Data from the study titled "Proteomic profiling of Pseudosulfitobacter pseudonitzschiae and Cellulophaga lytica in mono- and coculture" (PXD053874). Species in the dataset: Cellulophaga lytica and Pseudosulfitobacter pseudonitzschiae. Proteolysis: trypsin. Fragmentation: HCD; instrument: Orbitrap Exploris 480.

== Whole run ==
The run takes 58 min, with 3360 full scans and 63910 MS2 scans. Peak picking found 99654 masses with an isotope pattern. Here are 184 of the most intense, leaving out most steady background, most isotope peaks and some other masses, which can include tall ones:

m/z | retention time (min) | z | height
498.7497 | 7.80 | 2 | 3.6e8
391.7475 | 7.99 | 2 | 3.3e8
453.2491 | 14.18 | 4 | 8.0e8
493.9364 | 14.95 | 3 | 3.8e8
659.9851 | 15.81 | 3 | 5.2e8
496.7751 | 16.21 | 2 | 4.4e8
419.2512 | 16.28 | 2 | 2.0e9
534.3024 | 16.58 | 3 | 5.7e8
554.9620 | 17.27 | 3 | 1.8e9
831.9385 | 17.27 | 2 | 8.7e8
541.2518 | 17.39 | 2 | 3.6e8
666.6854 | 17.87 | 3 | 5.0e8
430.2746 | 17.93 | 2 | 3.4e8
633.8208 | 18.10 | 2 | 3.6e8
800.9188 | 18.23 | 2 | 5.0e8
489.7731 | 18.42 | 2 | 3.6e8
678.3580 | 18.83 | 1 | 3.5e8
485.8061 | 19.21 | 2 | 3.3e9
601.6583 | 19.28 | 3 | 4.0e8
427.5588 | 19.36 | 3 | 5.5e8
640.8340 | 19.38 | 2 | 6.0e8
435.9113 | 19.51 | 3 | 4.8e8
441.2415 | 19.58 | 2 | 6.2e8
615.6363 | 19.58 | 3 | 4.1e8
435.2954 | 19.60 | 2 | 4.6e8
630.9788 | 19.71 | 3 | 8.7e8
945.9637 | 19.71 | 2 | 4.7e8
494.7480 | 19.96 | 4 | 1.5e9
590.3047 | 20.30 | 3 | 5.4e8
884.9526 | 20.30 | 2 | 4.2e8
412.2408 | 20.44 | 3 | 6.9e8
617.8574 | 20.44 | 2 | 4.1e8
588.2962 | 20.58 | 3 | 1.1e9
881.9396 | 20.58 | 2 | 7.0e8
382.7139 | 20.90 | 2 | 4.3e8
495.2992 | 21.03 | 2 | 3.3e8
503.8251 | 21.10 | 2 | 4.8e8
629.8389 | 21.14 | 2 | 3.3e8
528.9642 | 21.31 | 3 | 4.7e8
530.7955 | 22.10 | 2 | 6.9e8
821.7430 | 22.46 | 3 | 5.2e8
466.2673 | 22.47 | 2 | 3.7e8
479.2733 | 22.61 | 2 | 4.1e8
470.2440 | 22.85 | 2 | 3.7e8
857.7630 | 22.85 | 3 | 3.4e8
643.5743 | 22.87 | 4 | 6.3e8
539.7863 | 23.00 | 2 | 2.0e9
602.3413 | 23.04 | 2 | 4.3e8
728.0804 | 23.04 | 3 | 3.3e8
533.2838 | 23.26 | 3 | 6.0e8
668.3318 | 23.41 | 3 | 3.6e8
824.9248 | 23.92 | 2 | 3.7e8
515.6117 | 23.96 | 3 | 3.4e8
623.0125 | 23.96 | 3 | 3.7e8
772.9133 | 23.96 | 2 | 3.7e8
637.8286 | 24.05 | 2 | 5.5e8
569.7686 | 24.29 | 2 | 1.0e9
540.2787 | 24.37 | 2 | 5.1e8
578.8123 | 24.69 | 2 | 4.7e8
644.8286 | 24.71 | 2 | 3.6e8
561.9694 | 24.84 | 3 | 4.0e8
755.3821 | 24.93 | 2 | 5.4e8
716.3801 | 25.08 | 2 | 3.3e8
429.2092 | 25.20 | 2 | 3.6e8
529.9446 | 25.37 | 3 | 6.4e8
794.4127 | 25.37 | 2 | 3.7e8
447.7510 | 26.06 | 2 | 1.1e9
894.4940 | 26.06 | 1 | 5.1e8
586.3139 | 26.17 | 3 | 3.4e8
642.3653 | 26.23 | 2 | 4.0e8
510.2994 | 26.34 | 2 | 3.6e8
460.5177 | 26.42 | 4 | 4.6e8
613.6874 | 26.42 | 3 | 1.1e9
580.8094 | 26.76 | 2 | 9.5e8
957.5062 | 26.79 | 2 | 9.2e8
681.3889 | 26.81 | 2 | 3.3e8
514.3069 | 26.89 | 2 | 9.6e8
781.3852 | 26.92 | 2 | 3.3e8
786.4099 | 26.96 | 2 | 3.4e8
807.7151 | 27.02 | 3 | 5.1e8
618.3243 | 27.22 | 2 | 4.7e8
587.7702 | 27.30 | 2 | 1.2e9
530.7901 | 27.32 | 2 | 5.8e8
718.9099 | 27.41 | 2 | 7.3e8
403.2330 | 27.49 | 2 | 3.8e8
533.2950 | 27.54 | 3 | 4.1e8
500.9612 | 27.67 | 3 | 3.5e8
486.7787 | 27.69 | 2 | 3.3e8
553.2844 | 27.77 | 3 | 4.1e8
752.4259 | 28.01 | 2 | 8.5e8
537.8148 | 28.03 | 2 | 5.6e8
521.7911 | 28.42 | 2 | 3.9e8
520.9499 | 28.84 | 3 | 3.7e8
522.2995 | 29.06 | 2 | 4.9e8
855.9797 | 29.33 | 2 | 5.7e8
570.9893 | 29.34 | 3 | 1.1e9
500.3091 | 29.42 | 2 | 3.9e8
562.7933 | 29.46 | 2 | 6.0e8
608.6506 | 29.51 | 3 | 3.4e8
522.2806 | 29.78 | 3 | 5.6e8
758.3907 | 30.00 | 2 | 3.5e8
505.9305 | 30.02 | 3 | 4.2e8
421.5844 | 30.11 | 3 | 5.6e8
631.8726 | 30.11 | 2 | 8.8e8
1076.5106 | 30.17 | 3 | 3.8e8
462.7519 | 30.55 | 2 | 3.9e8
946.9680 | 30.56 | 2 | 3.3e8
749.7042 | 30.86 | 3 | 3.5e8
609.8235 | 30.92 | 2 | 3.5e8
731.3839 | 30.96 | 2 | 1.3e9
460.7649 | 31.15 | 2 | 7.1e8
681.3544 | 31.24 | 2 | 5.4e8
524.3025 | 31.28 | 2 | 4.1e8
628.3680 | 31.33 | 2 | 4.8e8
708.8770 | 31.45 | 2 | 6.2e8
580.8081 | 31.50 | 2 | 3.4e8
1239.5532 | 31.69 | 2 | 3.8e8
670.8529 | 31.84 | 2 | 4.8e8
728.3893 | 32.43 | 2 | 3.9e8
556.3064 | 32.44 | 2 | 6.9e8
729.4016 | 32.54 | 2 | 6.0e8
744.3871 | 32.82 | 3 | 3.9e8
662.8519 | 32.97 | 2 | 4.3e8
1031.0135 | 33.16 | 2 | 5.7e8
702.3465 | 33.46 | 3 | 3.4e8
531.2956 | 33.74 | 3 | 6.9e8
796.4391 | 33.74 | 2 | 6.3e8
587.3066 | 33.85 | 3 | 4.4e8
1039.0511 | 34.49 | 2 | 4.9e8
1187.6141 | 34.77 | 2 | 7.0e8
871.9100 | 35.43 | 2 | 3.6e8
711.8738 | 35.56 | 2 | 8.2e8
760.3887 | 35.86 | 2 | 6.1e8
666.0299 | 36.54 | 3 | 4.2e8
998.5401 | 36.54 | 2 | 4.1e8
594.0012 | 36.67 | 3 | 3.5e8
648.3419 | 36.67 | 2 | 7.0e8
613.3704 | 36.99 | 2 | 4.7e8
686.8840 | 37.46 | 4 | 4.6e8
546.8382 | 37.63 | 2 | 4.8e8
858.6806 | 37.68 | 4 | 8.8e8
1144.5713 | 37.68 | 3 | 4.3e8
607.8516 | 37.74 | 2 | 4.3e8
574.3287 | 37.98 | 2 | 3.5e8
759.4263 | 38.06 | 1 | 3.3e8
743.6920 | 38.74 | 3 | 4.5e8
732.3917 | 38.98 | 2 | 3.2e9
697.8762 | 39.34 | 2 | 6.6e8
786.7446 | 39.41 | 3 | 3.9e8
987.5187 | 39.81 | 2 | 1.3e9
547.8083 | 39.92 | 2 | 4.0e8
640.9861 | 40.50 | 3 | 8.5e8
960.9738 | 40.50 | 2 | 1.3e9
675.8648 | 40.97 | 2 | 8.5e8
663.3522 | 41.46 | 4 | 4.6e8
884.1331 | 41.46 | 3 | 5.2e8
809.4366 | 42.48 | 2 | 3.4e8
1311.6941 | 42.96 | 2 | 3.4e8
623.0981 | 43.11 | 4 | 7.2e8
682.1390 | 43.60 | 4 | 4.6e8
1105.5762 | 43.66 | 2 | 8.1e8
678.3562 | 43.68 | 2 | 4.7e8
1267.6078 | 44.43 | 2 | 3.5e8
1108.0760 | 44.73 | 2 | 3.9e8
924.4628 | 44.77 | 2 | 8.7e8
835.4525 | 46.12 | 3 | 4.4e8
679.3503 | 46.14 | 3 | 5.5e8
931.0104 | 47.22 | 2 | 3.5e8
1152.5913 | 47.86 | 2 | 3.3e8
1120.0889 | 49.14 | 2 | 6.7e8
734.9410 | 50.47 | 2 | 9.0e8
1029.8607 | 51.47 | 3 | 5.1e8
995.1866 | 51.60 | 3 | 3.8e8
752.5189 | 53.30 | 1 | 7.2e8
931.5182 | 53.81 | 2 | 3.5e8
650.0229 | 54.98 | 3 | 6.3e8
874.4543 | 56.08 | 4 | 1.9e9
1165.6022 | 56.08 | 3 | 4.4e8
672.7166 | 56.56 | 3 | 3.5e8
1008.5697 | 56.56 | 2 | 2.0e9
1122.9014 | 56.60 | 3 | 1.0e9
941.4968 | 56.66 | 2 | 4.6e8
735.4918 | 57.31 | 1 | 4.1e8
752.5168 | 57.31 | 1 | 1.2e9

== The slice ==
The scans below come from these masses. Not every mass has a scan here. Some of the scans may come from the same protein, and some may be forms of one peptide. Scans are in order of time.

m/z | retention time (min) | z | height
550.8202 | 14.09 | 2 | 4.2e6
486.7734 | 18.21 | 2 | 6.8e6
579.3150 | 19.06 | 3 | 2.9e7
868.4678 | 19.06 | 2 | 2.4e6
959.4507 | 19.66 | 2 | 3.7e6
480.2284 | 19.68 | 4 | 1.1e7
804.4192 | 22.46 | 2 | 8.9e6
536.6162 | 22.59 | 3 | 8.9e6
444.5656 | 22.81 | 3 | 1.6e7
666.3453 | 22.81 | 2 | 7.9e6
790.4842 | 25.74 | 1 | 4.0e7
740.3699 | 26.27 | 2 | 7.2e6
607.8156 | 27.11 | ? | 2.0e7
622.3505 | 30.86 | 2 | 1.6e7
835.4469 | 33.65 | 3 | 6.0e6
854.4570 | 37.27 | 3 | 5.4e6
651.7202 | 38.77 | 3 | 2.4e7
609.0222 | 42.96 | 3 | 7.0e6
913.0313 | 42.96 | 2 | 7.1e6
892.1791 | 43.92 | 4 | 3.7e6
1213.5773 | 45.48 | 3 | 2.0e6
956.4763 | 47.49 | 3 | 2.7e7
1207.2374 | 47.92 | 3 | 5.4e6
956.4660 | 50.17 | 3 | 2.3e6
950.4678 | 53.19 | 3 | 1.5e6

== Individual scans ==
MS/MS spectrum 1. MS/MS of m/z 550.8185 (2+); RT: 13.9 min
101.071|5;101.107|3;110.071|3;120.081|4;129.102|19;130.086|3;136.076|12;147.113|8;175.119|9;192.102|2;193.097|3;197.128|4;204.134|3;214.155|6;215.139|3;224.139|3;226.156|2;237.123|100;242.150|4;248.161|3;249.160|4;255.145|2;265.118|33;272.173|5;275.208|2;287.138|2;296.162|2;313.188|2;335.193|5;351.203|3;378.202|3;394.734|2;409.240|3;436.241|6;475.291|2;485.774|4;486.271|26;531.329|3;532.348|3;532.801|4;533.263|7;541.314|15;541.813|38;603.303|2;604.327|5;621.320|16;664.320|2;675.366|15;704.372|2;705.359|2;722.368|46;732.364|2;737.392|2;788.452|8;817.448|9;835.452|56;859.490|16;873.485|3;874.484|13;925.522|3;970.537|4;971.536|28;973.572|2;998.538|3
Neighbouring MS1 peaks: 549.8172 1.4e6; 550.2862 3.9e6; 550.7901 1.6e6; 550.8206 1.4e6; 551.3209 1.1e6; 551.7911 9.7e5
Call: QLALAEEAKK 0.99
Peak assignments:
  147.11 y1
  275.21 y2
  475.29 y4
  604.33 y5
  675.37 y6
  788.45 y7
  394.73 y7^2
  859.49 y8
  242.15 b2
  313.19 b3
  129.10 y1-H2O
  130.09 y1-NH3
  224.14 b2-H2O
  296.16 b3-NH3
  101.07 a1
  214.16 a2
  541.81 precursor-H2O^2
  101.11 Imm-K

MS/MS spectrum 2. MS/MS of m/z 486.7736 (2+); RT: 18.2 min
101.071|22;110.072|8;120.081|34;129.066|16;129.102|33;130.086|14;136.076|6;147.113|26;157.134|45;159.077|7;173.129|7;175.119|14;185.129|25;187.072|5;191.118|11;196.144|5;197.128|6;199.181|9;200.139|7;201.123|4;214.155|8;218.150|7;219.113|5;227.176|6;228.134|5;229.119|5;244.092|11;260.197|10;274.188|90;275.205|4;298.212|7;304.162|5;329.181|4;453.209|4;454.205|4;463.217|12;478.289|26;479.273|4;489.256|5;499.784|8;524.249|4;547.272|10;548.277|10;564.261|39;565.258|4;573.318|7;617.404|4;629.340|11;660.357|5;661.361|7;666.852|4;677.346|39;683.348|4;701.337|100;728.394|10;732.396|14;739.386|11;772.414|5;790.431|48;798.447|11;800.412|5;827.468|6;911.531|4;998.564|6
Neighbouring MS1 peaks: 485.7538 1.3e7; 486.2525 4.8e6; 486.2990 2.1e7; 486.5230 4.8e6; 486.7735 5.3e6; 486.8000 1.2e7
Relative to scan 1, the neutral mass is about 128.09 Da lighter. Shared peaks include scan 1's y1. Shifted by that mass: scan 1's y6 to 547.27 (y5 here), y7 to 660.36 (y6 here).
Call: QLALAEEAK 0.90
Peak assignments:
  147.11 y1
  218.15 y2
  547.27 y5
  660.36 y6
  129.10 y1-H2O
  130.09 y1-NH3
  200.14 y2-H2O
  201.12 y2-NH3
  329.18 y3-H2O
  101.07 a1
  214.16 a2
Looks chimeric with: GADAFSLSEHVAKK (3+, m/z 487.25): b2 129.07, b3 244.09, y2 275.21, y7 798.45, y8 911.53, y9 998.56

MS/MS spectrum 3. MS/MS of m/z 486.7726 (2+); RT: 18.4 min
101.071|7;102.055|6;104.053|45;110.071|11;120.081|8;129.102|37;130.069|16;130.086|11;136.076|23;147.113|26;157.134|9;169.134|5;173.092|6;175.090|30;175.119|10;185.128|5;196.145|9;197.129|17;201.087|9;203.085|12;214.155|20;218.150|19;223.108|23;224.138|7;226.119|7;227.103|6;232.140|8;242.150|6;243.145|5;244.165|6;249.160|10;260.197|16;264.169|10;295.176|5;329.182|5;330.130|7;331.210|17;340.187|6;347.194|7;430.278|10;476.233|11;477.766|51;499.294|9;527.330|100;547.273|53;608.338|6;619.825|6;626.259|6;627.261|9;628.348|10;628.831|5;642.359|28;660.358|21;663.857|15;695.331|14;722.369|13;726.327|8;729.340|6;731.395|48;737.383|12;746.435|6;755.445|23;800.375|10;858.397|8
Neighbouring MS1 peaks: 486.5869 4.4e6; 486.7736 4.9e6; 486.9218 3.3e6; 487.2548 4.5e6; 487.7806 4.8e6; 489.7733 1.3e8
The same precursor as scan 2 and at about the same time. The peaks in common include that scan's y1, y2, y5 and y6.
Call: QLALAEEAK 0.99
Peak assignments:
  147.11 y1
  218.15 y2
  347.19 y3
  476.23 y4
  547.27 y5
  660.36 y6
  731.40 y7
  242.15 b2
  129.10 y1-H2O
  130.09 y1-NH3
  329.18 y3-H2O
  224.14 b2-H2O
  295.18 b3-H2O
  608.34 b6-H2O
  737.38 b7-H2O
  101.07 a1
  214.16 a2
  477.77 precursor-H2O^2
  330.13 int AEE
  102.06 Imm-E
Looks chimeric with: MAEENKLDPVVGR (3+, m/z 486.59): y1 175.12, b2 203.09, y2 232.14, y3 331.21, y4 430.28, y5 527.33, y6 642.36, y7 755.45

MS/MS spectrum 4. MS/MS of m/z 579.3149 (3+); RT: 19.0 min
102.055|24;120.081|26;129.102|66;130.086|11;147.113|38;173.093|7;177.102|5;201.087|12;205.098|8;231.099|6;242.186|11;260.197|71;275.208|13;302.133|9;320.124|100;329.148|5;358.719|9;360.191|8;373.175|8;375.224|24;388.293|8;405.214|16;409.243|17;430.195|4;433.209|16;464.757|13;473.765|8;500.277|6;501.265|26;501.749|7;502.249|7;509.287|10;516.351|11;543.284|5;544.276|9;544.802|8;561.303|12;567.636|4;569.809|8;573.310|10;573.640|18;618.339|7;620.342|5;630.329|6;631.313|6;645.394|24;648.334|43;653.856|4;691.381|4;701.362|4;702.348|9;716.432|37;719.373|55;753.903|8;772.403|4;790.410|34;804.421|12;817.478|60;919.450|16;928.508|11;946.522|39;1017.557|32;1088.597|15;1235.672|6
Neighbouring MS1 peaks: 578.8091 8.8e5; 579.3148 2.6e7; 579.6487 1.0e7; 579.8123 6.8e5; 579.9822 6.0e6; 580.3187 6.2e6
Call: KTEAAFAAETAEQIKK 0.99
Peak assignments:
  147.11 y1
  275.21 y2
  388.29 y3
  516.35 y4
  645.39 y5
  716.43 y6
  358.72 y6^2
  817.48 y7
  409.24 y7^2
  946.52 y8
  473.77 y8^2
  1017.56 y9
  509.29 y9^2
  1088.60 y10
  544.80 y10^2
  1235.67 y11
  618.34 y11^2
  653.86 y12^2
  804.42 y15^2
  501.27 b5
  648.33 b6
  719.37 b7
  360.19 b7^2
  790.41 b8
  919.45 b9
  129.10 y1-H2O
  130.09 y1-NH3
  928.51 y8-H2O
  464.76 y8-H2O^2
  500.28 y9-H2O^2
  630.33 b6-H2O
  631.31 b6-NH3
  701.36 b7-H2O
  702.35 b7-NH3
  772.40 b8-H2O
  501.75 b10-H2O^2
  620.34 a6
  691.38 a7
  573.31 precursor-H2O^3
  573.64 precursor-NH3^3
  173.09 int TA
  201.09 int EA
  231.10 int TE
  242.19 int IK
  302.13 int TEA
  329.15 int AEQ
  373.18 int TEAA
  430.20 int TAEQ
  102.06 Imm-E
  120.08 Imm-F
  502.25 b10-H2O^2 13C

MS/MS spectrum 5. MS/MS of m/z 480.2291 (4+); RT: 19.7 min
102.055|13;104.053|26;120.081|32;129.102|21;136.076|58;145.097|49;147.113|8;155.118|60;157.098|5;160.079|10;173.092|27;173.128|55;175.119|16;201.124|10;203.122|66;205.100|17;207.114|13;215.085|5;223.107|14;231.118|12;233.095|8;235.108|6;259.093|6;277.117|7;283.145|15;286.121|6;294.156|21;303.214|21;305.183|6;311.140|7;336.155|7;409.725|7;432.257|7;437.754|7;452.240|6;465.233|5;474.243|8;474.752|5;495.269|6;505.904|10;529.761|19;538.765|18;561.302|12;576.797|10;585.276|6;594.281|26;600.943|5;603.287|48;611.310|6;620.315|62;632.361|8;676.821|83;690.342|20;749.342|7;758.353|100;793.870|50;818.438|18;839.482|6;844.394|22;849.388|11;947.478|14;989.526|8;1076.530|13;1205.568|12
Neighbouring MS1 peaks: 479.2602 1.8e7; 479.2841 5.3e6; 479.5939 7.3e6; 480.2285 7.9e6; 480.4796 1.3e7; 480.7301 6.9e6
Call: VMTAYFEEEKEEEKR 0.99
Peak assignments:
  175.12 y1
  303.21 y2
  432.26 y3
  561.30 y4
  690.34 y5
  818.44 y6
  409.73 y6^2
  947.48 y7
  474.24 y7^2
  1076.53 y8
  538.77 y8^2
  1205.57 y9
  603.29 y9^2
  676.82 y10^2
  758.35 y11^2
  505.90 y11^3
  793.87 y12^2
  844.39 y13^2
  231.12 b2
  529.76 y8-H2O^2
  594.28 y9-H2O^2
  749.34 y11-H2O^2
  203.12 a2
  145.10 int TA-CO
  173.09 int TA
  205.10 int MT-CO
  207.11 int AY-CO
  215.09 int MT-H2O
  233.10 int MT
  235.11 int AY
  259.09 int EE
  277.12 int FE
  283.15 int YF-CO
  311.14 int YF
  336.16 int TAY
  102.06 Imm-E
  104.05 Imm-M
  120.08 Imm-F
  136.08 Imm-Y

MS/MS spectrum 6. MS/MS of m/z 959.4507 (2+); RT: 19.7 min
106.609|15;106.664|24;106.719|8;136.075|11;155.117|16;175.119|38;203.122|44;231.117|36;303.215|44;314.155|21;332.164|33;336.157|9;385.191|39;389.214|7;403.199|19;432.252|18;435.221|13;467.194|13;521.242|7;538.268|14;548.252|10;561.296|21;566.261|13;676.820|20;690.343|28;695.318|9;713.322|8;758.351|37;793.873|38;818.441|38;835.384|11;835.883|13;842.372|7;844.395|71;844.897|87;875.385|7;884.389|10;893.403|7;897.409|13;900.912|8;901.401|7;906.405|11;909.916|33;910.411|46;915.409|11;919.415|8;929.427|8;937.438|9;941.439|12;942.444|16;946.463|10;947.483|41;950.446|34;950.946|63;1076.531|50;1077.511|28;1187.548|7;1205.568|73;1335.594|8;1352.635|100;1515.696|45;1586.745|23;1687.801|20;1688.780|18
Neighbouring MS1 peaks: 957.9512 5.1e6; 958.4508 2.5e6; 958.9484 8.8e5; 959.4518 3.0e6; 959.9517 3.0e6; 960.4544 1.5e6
Same neutral mass as scan 5, in a different charge state and at about the same time. Recurring here: that scan's y6, y7, y8, y9, y10^2, y11^2, y12^2 and y13^2.
Call: VMTAYFEEEKEEEKR 0.99
Peak assignments:
  175.12 y1
  303.22 y2
  432.25 y3
  561.30 y4
  690.34 y5
  818.44 y6
  947.48 y7
  1076.53 y8
  1205.57 y9
  1352.64 y10
  676.82 y10^2
  1515.70 y11
  758.35 y11^2
  1586.75 y12
  793.87 y12^2
  1687.80 y13
  844.40 y13^2
  909.92 y14^2
  231.12 b2
  332.16 b3
  403.20 b4
  566.26 b5
  713.32 b6
  842.37 b7
  1187.55 y9-H2O
  1335.59 y10-NH3
  835.38 y13-H2O^2
  835.88 y13-NH3^2
  900.91 y14-H2O^2
  901.40 y14-NH3^2
  314.16 b3-H2O
  385.19 b4-H2O
  548.25 b5-H2O
  695.32 b6-H2O
  203.12 a2
  538.27 a5
  950.45 precursor-H2O^2
  950.95 precursor-NH3^2
  336.16 int TAY
  467.19 int MTAY
  136.08 Imm-Y
  844.90 y13^2 13C
  910.41 y14^2 13C

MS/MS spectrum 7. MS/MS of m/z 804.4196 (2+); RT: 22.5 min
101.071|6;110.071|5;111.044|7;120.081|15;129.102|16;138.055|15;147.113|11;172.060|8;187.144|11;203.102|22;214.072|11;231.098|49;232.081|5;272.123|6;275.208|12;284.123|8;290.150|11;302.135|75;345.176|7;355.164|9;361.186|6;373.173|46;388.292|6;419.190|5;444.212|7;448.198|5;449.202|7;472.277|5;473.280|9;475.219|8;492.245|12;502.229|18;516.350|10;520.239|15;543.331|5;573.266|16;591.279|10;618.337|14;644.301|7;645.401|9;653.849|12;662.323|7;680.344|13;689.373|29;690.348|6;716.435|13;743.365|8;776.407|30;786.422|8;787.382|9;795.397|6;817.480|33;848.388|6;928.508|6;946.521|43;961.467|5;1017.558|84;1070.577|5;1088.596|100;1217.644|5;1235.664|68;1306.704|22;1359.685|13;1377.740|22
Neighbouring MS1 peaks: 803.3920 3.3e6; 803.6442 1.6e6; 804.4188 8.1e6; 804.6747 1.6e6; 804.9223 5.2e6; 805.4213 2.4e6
Compared with scan 4, this peptide measures about 128.10 Da lighter. The peaks in common include that scan's y6, y7, y8, y9, y10, y11, y11^2 and y12^2. Shifted by that mass: that scan's b5 to 373.17 (b4 here), b6 to 520.24 (b5 here), b7 to 591.28 (b6 here).
Call: TEAAFAAETAEQIKK 0.99
Peak assignments:
  147.11 y1
  275.21 y2
  388.29 y3
  516.35 y4
  716.44 y6
  817.48 y7
  946.52 y8
  1017.56 y9
  1088.60 y10
  1235.66 y11
  618.34 y11^2
  1306.70 y12
  653.85 y12^2
  1377.74 y13
  689.37 y13^2
  231.10 b2
  302.14 b3
  373.17 b4
  520.24 b5
  591.28 b6
  129.10 y1-H2O
  928.51 y8-H2O
  1070.58 y10-H2O
  1217.64 y11-H2O
  284.12 b3-H2O
  355.16 b4-H2O
  502.23 b5-H2O
  573.27 b6-H2O
  644.30 b7-H2O
  203.10 a2
  345.18 a4
  492.25 a5
  272.12 int EAA
  290.15 int AAF
  361.19 int AAFA
  419.19 int EAAF
  101.07 Imm-Q
  120.08 Imm-F

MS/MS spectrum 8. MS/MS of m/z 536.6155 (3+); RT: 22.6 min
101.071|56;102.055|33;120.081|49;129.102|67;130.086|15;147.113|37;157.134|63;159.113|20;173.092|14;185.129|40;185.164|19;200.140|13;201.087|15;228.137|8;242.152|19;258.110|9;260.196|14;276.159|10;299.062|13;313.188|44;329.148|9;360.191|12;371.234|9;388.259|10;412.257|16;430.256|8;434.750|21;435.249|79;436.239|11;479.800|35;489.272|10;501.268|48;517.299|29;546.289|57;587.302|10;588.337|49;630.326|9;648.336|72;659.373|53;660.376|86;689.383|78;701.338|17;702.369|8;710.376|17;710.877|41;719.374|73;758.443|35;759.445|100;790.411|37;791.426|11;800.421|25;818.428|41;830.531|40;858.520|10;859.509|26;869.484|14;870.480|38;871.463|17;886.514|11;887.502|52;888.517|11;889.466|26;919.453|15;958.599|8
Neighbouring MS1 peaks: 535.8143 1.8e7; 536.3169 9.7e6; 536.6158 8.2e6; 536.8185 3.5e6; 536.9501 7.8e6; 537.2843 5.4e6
Relative to scan 4, the neutral mass is about 128.10 Da lighter. Recurring here: that scan's b5, b6, b7, b7^2, b8, b9 and y1. Shifted by that mass: that scan's y3 to 260.20 (y2 here), y4 to 388.26 (y3 here), y5 to 517.30 (y4 here), y6 to 588.34 (y5 here), y7 to 689.38 (y6 here).
Call: KTEAAFAAETAEQIK 0.99
Peak assignments:
  147.11 y1
  260.20 y2
  388.26 y3
  517.30 y4
  588.34 y5
  689.38 y6
  818.43 y7
  889.47 y8
  501.27 b5
  648.34 b6
  719.37 b7
  360.19 b7^2
  790.41 b8
  919.45 b9
  129.10 y1-H2O
  130.09 y1-NH3
  371.23 y3-NH3
  800.42 y7-H2O
  630.33 b6-H2O
  329.15 int AEQ
  101.07 Imm-Q
  102.06 Imm-E
  120.08 Imm-F
Looks chimeric with: ALQVIGNVEK (2+, m/z 535.82): b2 185.13, y2 276.16, b3 313.19, b4 412.26, y5 546.29, y6 659.37, y7 758.44

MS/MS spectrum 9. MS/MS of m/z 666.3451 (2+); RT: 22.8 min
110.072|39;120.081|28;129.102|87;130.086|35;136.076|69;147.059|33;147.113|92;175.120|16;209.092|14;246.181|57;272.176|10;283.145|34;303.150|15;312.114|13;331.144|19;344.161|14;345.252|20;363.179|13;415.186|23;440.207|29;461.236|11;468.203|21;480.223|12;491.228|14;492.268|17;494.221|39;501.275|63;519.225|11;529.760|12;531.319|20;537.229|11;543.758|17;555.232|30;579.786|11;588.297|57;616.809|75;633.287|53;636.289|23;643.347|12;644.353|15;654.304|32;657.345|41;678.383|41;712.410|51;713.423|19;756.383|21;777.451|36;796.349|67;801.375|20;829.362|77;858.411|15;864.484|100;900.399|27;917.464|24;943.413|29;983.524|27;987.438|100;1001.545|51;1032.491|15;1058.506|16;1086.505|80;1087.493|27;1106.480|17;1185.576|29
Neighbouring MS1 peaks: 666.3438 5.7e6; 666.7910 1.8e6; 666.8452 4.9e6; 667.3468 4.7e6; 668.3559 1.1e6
Call: VGC[+71.0371]HSVFGEVVK 0.90
Peak assignments:
  147.11 y1
  246.18 y2
  345.25 y3
  531.32 y5
  678.38 y6
  777.45 y7
  864.48 y8
  1001.55 y9
  501.28 y9^2
  588.30 y10^2
  616.81 y11^2
  331.14 b3
  468.20 b4
  555.23 b5
  654.30 b6
  801.38 b7
  987.44 b9
  494.22 b9^2
  1086.51 b10
  543.76 b10^2
  1185.58 b11
  130.09 y1-NH3
  983.52 y9-H2O
  492.27 y9-H2O^2
  579.79 y10-NH3^2
  537.23 b5-H2O
  636.29 b6-H2O
  129.10 a2
  303.15 a3
  440.21 a4
  1058.51 a10
  657.35 precursor-H2O^2
  312.11 int C[+71.0371]H
  110.07 Imm-H
  120.08 Imm-F

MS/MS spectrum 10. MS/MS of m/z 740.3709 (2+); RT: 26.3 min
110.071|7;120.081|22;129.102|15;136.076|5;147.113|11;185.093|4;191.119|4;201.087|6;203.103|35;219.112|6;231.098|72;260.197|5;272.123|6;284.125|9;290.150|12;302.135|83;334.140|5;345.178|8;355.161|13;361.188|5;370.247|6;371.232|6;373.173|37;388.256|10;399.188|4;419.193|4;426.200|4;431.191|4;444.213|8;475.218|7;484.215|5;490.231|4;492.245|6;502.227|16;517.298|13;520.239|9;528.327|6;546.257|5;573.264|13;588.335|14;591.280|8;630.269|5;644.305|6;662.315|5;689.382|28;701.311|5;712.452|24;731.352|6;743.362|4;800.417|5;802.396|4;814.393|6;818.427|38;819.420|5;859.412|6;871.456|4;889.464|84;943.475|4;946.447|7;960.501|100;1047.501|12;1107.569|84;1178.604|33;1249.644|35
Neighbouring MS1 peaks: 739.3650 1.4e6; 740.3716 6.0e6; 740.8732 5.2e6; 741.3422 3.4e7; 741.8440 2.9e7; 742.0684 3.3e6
Relative to scan 7, this peptide measures about 128.10 Da lighter. The peaks in common include that scan's b2, b3, b4, b5, b6 and y1. Shifted by that mass: scan 7's y3 to 260.20 (y2 here), y4 to 388.26 (y3 here), y6 to 588.34 (y5 here), y7 to 689.38 (y6 here), y8 to 818.43 (y7 here).
Call: TEAAFAAETAEQIK 0.99
Peak assignments:
  147.11 y1
  260.20 y2
  388.26 y3
  517.30 y4
  588.34 y5
  689.38 y6
  818.43 y7
  889.46 y8
  960.50 y9
  1107.57 y10
  1178.60 y11
  1249.64 y12
  231.10 b2
  302.14 b3
  373.17 b4
  520.24 b5
  591.28 b6
  662.32 b7
  129.10 y1-H2O
  370.25 y3-H2O
  371.23 y3-NH3
  800.42 y7-H2O
  871.46 y8-H2O
  943.48 y9-NH3
  284.13 b3-H2O
  355.16 b4-H2O
  502.23 b5-H2O
  573.26 b6-H2O
  644.31 b7-H2O
  203.10 a2
  345.18 a4
  492.25 a5
  191.12 int AF-CO
  201.09 int EA
  219.11 int AF
  272.12 int EAA
  290.15 int AAF
  361.19 int AAFA
  419.19 int EAAF
  120.08 Imm-F

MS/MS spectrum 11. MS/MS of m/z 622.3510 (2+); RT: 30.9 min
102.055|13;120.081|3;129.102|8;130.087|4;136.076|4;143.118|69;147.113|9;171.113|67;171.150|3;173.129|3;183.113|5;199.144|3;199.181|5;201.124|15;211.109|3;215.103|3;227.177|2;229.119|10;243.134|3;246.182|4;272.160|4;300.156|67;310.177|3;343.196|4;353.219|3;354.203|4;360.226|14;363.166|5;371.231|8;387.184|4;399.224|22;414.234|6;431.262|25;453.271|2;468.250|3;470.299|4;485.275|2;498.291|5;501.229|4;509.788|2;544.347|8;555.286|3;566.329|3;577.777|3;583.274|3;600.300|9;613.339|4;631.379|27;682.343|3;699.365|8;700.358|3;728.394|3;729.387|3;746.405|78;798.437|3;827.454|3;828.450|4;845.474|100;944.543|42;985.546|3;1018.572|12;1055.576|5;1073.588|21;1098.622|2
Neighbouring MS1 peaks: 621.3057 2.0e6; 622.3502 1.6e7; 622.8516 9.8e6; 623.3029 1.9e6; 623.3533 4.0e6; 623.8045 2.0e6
Call: GLEVVDSIANVK 0.99
Peak assignments:
  147.11 y1
  246.18 y2
  360.23 y3
  431.26 y4
  544.35 y5
  631.38 y6
  746.41 y7
  845.47 y8
  944.54 y9
  1073.59 y10
  171.11 b2
  300.16 b3
  399.22 b4
  498.29 b5
  700.36 b7
  129.10 y1-H2O
  130.09 y1-NH3
  343.20 y3-NH3
  414.23 y4-NH3
  728.39 y7-H2O
  828.45 y8-NH3
  1055.58 y10-H2O
  682.34 b7-H2O
  143.12 a2
  272.16 a3
  371.23 a4
  470.30 a5
  613.34 precursor-H2O^2
  171.15 int VV-CO
  173.13 int SI-CO
  183.11 int SI-H2O
  199.14 int VV
  201.12 int SI
  211.11 int EV-H2O
  215.10 int VD
  229.12 int EV
  243.13 int LE
  102.06 Imm-E

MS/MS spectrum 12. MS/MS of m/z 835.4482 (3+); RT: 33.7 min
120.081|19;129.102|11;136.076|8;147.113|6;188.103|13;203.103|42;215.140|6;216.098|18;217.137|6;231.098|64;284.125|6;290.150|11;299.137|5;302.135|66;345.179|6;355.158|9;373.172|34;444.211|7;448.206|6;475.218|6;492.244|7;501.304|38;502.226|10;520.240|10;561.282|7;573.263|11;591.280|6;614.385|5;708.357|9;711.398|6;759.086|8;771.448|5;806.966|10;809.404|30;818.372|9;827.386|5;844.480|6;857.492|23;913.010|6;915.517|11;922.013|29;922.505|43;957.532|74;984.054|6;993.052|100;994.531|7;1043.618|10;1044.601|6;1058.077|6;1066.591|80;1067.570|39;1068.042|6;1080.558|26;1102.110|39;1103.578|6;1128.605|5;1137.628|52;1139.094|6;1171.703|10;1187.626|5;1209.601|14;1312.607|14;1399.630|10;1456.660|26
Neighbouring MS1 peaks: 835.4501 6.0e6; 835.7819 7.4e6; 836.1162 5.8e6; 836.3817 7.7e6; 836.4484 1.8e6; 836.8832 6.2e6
Relative to scan 7, the neutral mass is about 896.50 Da heavier. Shared peaks include that scan's b2, b3, b4, b5, b6 and y1. Shifted by that mass, divided by the ion's charge: scan 7's y2 to 1171.70 (y11 here), y11^2 to 1066.59 (y20^2 here), y12^2 to 1102.11 (y21^2 here), y13^2 to 1137.63 (y22^2 here).
Call: TEAAFAAETAEQIKKAETLPSGLK 0.99
Peak assignments:
  147.11 y1
  501.30 y5
  614.39 y6
  844.48 y8
  915.52 y9
  1043.62 y10
  1171.70 y11
  771.45 y14^2
  806.97 y15^2
  857.49 y16^2
  922.01 y17^2
  957.53 y18^2
  993.05 y19^2
  1066.59 y20^2
  1102.11 y21^2
  1137.63 y22^2
  231.10 b2
  302.14 b3
  373.17 b4
  520.24 b5
  591.28 b6
  129.10 y1-H2O
  913.01 y17-H2O^2
  984.05 y19-H2O^2
  1058.08 y20-NH3^2
  1128.61 y22-H2O^2
  284.13 b3-H2O
  355.16 b4-H2O
  502.23 b5-H2O
  573.26 b6-H2O
  203.10 a2
  345.18 a4
  492.24 a5
  215.14 int TL
  290.15 int AAF
  120.08 Imm-F

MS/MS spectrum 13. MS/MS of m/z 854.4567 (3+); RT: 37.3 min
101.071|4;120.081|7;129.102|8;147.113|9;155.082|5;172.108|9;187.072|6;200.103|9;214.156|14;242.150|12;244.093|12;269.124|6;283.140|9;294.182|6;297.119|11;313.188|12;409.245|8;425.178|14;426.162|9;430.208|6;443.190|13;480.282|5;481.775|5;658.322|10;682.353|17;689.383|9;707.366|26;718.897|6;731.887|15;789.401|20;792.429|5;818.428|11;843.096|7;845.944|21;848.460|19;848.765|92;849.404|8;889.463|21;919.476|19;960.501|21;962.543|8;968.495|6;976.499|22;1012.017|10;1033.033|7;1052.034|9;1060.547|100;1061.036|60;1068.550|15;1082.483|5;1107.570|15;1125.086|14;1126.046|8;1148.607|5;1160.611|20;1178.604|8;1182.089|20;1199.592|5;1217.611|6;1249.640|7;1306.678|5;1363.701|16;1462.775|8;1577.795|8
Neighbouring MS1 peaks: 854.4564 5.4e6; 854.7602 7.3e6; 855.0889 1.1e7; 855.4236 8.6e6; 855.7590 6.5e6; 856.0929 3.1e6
Compared with scan 8, the neutral mass is about 953.52 Da heavier. Recurring here: scan 8's y1, y6, y7 and y8.
Call: QLALAEEAKKTEAAFAAETAEQIK 0.99
Peak assignments:
  147.11 y1
  689.38 y6
  818.43 y7
  889.46 y8
  960.50 y9
  1107.57 y10
  1178.60 y11
  1249.64 y12
  968.50 y18^2
  1033.03 y19^2
  1068.55 y20^2
  1125.09 y21^2
  1160.61 y22^2
  242.15 b2
  313.19 b3
  129.10 y1-H2O
  409.25 b4-NH3
  480.28 b5-NH3
  718.90 b14-H2O^2
  792.43 b15-H2O^2
  101.07 a1
  214.16 a2
  848.46 precursor-H2O^3
  120.08 Imm-F

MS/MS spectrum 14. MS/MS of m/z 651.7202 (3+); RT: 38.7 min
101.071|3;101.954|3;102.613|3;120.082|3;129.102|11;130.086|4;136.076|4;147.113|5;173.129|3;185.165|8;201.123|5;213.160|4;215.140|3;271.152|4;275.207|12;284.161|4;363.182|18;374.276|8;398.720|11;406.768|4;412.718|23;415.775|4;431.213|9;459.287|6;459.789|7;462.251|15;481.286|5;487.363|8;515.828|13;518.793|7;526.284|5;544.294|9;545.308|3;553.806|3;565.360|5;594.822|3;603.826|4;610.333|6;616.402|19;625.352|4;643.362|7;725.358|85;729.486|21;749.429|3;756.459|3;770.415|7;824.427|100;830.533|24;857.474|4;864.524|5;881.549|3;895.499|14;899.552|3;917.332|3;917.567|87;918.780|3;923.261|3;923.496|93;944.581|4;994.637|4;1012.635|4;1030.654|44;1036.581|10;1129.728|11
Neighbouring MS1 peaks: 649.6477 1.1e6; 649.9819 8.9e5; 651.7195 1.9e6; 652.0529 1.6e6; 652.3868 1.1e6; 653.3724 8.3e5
Call: NRPIEDVVISTIEIVKK 0.99
Peak assignments:
  147.11 y1
  275.21 y2
  374.28 y3
  487.36 y4
  616.40 y5
  729.49 y6
  830.53 y7
  415.78 y7^2
  917.57 y8
  459.29 y8^2
  1030.65 y9
  515.83 y9^2
  1129.73 y10
  565.36 y10^2
  271.15 b2
  481.29 b4
  610.33 b5
  725.36 b6
  363.18 b6^2
  824.43 b7
  412.72 b7^2
  923.50 b8
  462.25 b8^2
  1036.58 b9
  518.79 b9^2
  129.10 y1-H2O
  130.09 y1-NH3
  406.77 y7-H2O^2
  899.55 y8-H2O
  1012.64 y9-H2O
  603.83 b11-H2O^2
  895.50 b16-NH3^2
  173.13 int IS-CO
  185.17 int VI-CO
  201.12 int IS
  213.16 int VI
  215.14 int TI
  431.21 int STIE

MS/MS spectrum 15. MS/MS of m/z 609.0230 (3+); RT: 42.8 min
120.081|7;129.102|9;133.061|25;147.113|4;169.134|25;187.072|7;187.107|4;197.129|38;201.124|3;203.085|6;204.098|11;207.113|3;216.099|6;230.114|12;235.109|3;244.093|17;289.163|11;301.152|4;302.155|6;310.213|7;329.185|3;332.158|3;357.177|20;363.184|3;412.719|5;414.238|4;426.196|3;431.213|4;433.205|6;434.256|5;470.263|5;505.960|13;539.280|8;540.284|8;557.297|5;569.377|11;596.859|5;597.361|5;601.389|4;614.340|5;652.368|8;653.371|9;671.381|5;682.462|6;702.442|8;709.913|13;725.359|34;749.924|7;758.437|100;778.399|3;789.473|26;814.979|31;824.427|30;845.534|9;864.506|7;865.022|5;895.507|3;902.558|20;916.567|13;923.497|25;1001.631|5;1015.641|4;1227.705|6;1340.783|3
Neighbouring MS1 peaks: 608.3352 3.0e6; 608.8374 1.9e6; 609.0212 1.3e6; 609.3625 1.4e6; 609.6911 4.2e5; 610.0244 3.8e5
Against scan 14, the neutral mass is about 128.09 Da lighter. Recurring here: scan 14's b6, b6^2, b7, b7^2, b8 and y1. Shifted by that mass: scan 14's y6 to 601.39 (y5 here), y7 to 702.44 (y6 here), y8 to 789.47 (y7 here), y9 to 902.56 (y8 here), y10 to 1001.63 (y9 here).
Call: NRPIEDVVISTIEIVK 0.90
Peak assignments:
  147.11 y1
  601.39 y5
  702.44 y6
  789.47 y7
  902.56 y8
  1001.63 y9
  725.36 b6
  363.18 b6^2
  824.43 b7
  412.72 b7^2
  923.50 b8
  129.10 y1-H2O
  895.51 a8
  431.21 int STIE
Looks chimeric with: NELLSIITQAN (2+, m/z 608.33): y1 133.06, y2 204.10, b2 244.09, y3 332.16, b3 357.18, y4 433.21, b4 470.26, b5 557.30

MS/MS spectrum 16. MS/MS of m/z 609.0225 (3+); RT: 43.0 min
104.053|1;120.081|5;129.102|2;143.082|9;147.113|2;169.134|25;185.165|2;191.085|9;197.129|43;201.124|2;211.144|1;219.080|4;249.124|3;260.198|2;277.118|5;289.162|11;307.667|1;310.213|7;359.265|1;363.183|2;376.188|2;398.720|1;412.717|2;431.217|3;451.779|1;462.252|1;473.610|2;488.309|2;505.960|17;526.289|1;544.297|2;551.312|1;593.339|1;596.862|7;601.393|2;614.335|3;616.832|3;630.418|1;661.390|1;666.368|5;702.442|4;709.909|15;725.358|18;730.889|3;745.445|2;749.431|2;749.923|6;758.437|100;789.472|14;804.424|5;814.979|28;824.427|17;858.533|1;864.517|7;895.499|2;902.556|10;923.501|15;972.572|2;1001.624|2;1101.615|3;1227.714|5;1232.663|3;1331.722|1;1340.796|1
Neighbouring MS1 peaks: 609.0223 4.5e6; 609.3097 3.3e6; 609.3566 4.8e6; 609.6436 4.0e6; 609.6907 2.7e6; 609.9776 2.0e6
Same precursor as scan 15 and at about the same time. Recurring here: scan 15's b7^2, b8, y1, y5, y6, y7, y8 and y9.
Call: NRPIEDVVISTIEIVK 0.99
Peak assignments:
  147.11 y1
  359.27 y3
  488.31 y4
  601.39 y5
  702.44 y6
  789.47 y7
  902.56 y8
  451.78 y8^2
  1001.62 y9
  725.36 b6
  363.18 b6^2
  824.43 b7
  412.72 b7^2
  923.50 b8
  462.25 b8^2
  129.10 y1-H2O
  895.50 a8
  431.22 int STIE
Looks chimeric with: SMFEVMENIDKIELK (3+, m/z 609.31): b2 219.08, y2 260.20, y5 630.42, y6 745.45, y7 858.53, y8 972.57, y9 1101.62, y10 1232.66, y11 1331.72

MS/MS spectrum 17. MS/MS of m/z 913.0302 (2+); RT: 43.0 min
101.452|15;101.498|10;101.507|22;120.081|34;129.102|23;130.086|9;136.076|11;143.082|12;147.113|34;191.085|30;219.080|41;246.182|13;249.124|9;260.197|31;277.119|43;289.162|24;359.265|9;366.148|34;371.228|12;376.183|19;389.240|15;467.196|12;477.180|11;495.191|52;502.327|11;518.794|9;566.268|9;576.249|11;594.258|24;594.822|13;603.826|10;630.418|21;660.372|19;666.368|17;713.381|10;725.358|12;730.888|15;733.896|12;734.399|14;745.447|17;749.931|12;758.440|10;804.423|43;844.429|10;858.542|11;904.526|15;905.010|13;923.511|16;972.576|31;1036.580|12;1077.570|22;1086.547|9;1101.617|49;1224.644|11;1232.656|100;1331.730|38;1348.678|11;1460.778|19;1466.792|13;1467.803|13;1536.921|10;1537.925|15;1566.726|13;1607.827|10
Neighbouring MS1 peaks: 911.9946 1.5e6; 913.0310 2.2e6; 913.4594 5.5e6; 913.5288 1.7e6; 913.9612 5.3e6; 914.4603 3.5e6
Same neutral mass as scan 16, in a different charge state and at about the same time. Recurring here: that scan's b6, y1 and y3.
Call: NRPIEDVVISTIEIVK 0.90
Peak assignments:
  147.11 y1
  246.18 y2
  359.27 y3
  725.36 b6
  1036.58 b9
  518.79 b9^2
  1466.79 b13
  733.90 b13^2
  129.10 y1-H2O
  130.09 y1-NH3
  603.83 b11-H2O^2
  660.37 b12-H2O^2
  734.40 b13^2 13C
  1467.80 b13 13C
Looks chimeric with: SMFEVMENIDKIELK (2+, m/z 913.46): b2 219.08, y2 260.20, b3 366.15, y3 389.24, b4 495.19, y4 502.33, b5 594.26, y5 630.42, y6 745.45, y8 972.58, y9 1101.62, y10 1232.66, y11 1331.73, y12 1460.78, b13 1566.73, y13 1607.83

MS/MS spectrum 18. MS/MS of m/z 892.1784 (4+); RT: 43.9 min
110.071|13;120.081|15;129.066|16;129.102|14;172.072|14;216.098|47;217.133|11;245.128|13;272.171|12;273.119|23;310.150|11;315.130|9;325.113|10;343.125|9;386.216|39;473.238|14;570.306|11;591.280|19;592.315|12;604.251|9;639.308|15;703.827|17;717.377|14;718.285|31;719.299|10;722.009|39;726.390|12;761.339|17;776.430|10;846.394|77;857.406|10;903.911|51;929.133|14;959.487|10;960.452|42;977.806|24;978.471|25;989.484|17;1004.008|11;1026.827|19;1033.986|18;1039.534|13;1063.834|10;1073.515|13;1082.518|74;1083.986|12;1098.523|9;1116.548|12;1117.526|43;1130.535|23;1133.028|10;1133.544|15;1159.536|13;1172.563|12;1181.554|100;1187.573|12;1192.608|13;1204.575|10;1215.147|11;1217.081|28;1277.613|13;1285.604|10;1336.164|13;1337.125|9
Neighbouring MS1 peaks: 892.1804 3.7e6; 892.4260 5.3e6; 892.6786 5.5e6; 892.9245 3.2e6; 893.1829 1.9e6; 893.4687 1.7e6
Call: TNGSQFFITHAPTPFLDGLDEFGNLKNCDNPR 0.90
Peak assignments:
  272.17 y2
  386.22 y3
  604.25 y5
  718.29 y6
  846.39 y7
  959.49 y8
  1073.52 y9
  1130.54 y10
  1277.61 y11
  639.31 y11^2
  703.83 y12^2
  761.34 y13^2
  903.91 y16^2
  960.45 y17^2
  1033.99 y18^2
  1082.52 y19^2
  722.01 y19^3
  1133.03 y20^2
  1181.55 y21^2
  1217.08 y22^2
  1285.60 y23^2
  857.41 y23^3
  977.81 y26^3
  1026.83 y27^3
  1098.52 y29^3
  1117.53 y30^3
  216.10 b2
  273.12 b3
  1133.54 b10
  1204.58 b11
  1172.56 y21-H2O^2
  343.13 b4-NH3
  978.47 b9-H2O
  245.13 a3
  172.07 int NG
  310.15 int THA
  473.24 int PFLD
  110.07 Imm-H
  120.08 Imm-F

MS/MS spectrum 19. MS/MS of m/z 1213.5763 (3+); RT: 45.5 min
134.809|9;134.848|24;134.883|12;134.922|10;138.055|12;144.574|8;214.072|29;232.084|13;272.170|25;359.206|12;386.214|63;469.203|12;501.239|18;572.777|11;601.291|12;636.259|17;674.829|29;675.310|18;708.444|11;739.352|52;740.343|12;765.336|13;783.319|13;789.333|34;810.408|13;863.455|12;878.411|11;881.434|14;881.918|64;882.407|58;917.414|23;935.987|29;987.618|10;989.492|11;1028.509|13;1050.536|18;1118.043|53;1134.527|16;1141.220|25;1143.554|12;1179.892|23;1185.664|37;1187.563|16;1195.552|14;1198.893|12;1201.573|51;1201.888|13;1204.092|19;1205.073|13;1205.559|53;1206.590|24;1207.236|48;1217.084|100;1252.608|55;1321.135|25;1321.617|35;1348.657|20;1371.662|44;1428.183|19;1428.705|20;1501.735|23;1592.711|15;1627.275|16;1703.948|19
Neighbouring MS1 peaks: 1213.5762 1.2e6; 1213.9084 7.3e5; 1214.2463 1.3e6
Call: TN[+0.9840]GSQFFITHAPTPFLDGLDEFGNLKNC[+71.0371]DNPR as its M+1 isotope 0.90
Peak assignments:
  272.17 y2
  386.21 y3
  501.24 y4
  789.33 y6
  917.41 y7
  572.78 y9^2
  1201.57 y10
  601.29 y10^2
  1348.66 y11
  674.83 y11^2
  739.35 y12^2
  1592.71 y13
  881.92 y15^2
  1118.04 y19^2
  1217.08 y21^2
  1252.61 y22^2
  1321.14 y23^2
  1371.66 y24^2
  1428.18 y25^2
  1501.74 y26^2
  1141.22 y30^3
  636.26 b6
  783.32 b7
  1134.53 b10
  1205.56 b11
  878.41 b8-H2O
  1187.56 b11-H2O
  1207.24 precursor-H2O^3

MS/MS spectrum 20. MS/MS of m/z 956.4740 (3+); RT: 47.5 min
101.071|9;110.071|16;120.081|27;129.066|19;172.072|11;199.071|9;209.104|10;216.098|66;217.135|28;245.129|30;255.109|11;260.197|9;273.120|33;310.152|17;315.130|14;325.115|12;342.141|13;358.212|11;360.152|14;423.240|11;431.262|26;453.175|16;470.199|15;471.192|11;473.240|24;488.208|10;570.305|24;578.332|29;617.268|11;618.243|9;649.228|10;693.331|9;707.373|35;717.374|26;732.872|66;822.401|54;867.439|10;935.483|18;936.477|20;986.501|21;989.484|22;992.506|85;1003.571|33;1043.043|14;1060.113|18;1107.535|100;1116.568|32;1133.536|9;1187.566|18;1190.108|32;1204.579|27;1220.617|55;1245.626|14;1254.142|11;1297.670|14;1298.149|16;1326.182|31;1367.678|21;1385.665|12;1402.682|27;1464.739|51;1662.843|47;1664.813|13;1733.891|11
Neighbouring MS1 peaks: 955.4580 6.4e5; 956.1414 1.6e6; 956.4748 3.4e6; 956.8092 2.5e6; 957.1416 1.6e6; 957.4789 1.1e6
Call: TNGSQFFITHAPTPFLDGLDEFGNLK as its M+1 isotope 0.99
Peak assignments:
  260.20 y2
  431.26 y4
  578.33 y5
  707.37 y6
  822.40 y7
  935.48 y8
  992.51 y9
  1107.54 y10
  1220.62 y11
  1367.68 y12
  1464.74 y13
  732.87 y13^2
  1662.84 y15
  1733.89 y16
  867.44 y16^2
  986.50 y18^2
  1043.04 y19^2
  1116.57 y20^2
  1190.11 y21^2
  1254.14 y22^2
  216.10 b2
  273.12 b3
  360.15 b4
  488.21 b5
  1133.54 b10
  1204.58 b11
  1402.68 b13
  1245.63 y22-NH3^2
  199.07 b2-NH3
  255.11 b3-H2O
  342.14 b4-H2O
  470.20 b5-H2O
  617.27 b6-H2O
  1385.67 b13-NH3
  693.33 b13-NH3^2
  172.07 int NG
  209.10 int HA
  217.14 int PF-CO
  245.13 int PF
  310.15 int THA
  358.21 int PFL
  473.24 int PFLD
  101.07 Imm-Q
  110.07 Imm-H
  120.08 Imm-F

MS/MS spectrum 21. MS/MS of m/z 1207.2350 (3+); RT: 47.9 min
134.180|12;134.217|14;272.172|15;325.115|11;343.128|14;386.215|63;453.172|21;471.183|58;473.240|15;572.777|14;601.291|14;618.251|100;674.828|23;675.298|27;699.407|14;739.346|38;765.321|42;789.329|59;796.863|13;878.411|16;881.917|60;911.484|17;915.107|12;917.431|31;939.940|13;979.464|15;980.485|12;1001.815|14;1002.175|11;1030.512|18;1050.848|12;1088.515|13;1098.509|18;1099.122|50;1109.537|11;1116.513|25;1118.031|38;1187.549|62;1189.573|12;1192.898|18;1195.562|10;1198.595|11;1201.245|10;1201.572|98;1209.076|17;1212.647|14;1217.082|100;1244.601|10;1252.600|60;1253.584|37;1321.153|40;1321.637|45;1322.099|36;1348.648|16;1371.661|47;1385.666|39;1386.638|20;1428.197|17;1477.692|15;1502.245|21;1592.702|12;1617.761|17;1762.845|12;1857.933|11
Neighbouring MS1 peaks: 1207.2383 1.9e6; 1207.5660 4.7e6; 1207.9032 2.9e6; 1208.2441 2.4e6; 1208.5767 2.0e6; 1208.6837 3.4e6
Call: TN[-17.0265]GSQFFITHAPTPFLDGLDEFGNLKNC[+71.0371]DNPR 0.35
Peak assignments:
  272.17 y2
  386.22 y3
  675.30 y5
  789.33 y6
  917.43 y7
  1030.51 y8
  572.78 y9^2
  1201.57 y10
  601.29 y10^2
  1348.65 y11
  674.83 y11^2
  1477.69 y12
  739.35 y12^2
  1592.70 y13
  796.86 y13^2
  1762.85 y15
  881.92 y15^2
  1118.03 y19^2
  1217.08 y21^2
  1252.60 y22^2
  1371.66 y24^2
  1428.20 y25^2
  343.13 b4
  471.18 b5
  618.25 b6
  765.32 b7
  878.41 b8
  979.46 b9
  1116.51 b10
  1187.55 b11
  1385.67 b13
  1617.76 b29^2
  325.12 b4-H2O
  453.17 b5-H2O
  1098.51 b10-H2O
  1088.52 a10
  1201.25 precursor-H2O^3
  473.24 int PFLD

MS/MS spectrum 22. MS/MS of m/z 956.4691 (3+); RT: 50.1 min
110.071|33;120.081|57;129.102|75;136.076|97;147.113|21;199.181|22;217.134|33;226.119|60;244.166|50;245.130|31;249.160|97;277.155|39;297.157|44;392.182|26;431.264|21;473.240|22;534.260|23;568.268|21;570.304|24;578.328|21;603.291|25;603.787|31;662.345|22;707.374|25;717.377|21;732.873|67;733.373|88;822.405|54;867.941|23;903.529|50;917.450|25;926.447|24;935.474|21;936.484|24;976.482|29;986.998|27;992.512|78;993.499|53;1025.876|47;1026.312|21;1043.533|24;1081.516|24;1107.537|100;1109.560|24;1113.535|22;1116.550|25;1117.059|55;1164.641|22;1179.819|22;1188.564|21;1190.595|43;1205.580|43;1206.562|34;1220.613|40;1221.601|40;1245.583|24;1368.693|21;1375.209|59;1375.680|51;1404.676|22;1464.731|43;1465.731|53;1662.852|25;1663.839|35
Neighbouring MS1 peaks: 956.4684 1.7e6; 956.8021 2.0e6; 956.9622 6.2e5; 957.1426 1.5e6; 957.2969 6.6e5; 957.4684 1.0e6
Call: no peptide assigned

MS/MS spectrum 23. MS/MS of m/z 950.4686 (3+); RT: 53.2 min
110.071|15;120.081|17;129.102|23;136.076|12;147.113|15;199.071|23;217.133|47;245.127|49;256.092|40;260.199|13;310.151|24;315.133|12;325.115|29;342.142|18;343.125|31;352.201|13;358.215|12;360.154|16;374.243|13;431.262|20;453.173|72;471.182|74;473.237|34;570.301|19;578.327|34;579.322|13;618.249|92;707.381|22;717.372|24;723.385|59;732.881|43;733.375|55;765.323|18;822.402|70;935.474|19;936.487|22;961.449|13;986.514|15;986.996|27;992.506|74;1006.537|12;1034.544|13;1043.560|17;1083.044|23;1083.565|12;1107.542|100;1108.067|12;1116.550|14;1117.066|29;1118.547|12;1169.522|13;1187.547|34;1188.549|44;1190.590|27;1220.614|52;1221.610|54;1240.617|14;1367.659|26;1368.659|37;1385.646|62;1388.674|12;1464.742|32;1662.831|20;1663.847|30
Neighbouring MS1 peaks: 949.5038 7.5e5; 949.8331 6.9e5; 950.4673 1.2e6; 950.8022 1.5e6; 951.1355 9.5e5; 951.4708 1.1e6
Call: TN(-17.03)GSQFFITHAPTPFLDGLDEFGNLK 0.70
Peak assignments:
  147.11 y1
  260.20 y2
  374.24 y3
  431.26 y4
  578.33 y5
  707.38 y6
  822.40 y7
  935.47 y8
  992.51 y9
  1107.54 y10
  1220.61 y11
  1367.66 y12
  1464.74 y13
  732.88 y13^2
  1662.83 y15
  986.51 y18^2
  1116.55 y20^2
  199.07 b2
  256.09 b3
  343.13 b4
  471.18 b5
  618.25 b6
  765.32 b7
  1187.55 b11
  1385.65 b13
  129.10 y1-H2O
  1108.07 y20-NH3^2
  325.12 b4-H2O
  453.17 b5-H2O
  961.45 b9-H2O
  1169.52 b11-H2O
  315.13 a4
  217.13 int PF-CO
  245.13 int PF
  310.15 int THA
  352.20 int ITH
  358.22 int PFL
  473.24 int PFLD
  110.07 Imm-H
  120.08 Imm-F
  1188.55 b11 13C
  1221.61 y11 13C
  1368.66 y12 13C
  1663.85 y15 13C

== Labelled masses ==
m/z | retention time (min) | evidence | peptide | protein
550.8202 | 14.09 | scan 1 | QLALAEEAKK | peptidylprolyl isomerase (F0RH65)
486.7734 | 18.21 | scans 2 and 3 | QLALAEEAK | peptidylprolyl isomerase (F0RH65)
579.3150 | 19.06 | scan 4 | KTEAAFAAETAEQIKK | peptidylprolyl isomerase (F0RH65)
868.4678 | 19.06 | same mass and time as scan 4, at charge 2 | KTEAAFAAETAEQIKK | peptidylprolyl isomerase (F0RH65)
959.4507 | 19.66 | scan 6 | VMTAYFEEEKEEEKR | peptidylprolyl isomerase (F0RH65)
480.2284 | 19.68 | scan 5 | VMTAYFEEEKEEEKR | peptidylprolyl isomerase (F0RH65)
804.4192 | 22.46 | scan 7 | TEAAFAAETAEQIKK | peptidylprolyl isomerase (F0RH65)
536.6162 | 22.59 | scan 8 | KTEAAFAAETAEQIK | peptidylprolyl isomerase (F0RH65)
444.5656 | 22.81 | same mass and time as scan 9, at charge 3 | VGC[+71.0371]HSVFGEVVK | peptidylprolyl isomerase (F0RH65)
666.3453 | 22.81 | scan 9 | VGC[+71.0371]HSVFGEVVK | peptidylprolyl isomerase (F0RH65)
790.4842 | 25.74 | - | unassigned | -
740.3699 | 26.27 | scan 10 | TEAAFAAETAEQIK | peptidylprolyl isomerase (F0RH65)
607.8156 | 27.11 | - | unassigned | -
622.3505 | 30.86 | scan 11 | GLEVVDSIANVK | peptidylprolyl isomerase (F0RH65)
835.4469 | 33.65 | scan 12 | TEAAFAAETAEQIKKAETLPSGLK | peptidylprolyl isomerase (F0RH65)
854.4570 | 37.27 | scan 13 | QLALAEEAKKTEAAFAAETAEQIK | peptidylprolyl isomerase (F0RH65)
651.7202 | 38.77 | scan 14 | NRPIEDVVISTIEIVKK | peptidylprolyl isomerase (F0RH65)
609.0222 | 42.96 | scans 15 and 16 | NRPIEDVVISTIEIVK | peptidylprolyl isomerase (F0RH65)
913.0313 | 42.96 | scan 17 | NRPIEDVVISTIEIVK | peptidylprolyl isomerase (F0RH65)
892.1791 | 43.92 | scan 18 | TNGSQFFITHAPTPFLDGLDEFGNLKNCDNPR | peptidylprolyl isomerase (F0RH65)
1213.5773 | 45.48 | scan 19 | TN[+0.9840]GSQFFITHAPTPFLDGLDEFGNLKNC[+71.0371]DNPR as its M+1 isotope | peptidylprolyl isomerase (F0RH65)
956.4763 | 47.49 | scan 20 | TNGSQFFITHAPTPFLDGLDEFGNLK as its M+1 isotope | peptidylprolyl isomerase (F0RH65)
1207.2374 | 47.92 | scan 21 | TN[-17.0265]GSQFFITHAPTPFLDGLDEFGNLKNC[+71.0371]DNPR (only a guess) | peptidylprolyl isomerase (F0RH65), if the peptide is right
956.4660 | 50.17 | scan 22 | unassigned | -
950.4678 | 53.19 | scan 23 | TN(-17.03)GSQFFITHAPTPFLDGLDEFGNLK (uncertain) | peptidylprolyl isomerase (F0RH65), if the peptide is right

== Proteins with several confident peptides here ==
- Scans 1, 2, 3, 4, 5, 6, 7, 8, 9, 10, 11, 12, 13, 14, 15, 16, 17, 18, 19 and 20: 15 peptides of peptidylprolyl isomerase (Celly_0268, F0RH65). These scans cover residues 134-189, 194-210 and 222-270 of its 391 residues. Scans 21 and 23 may belong here too.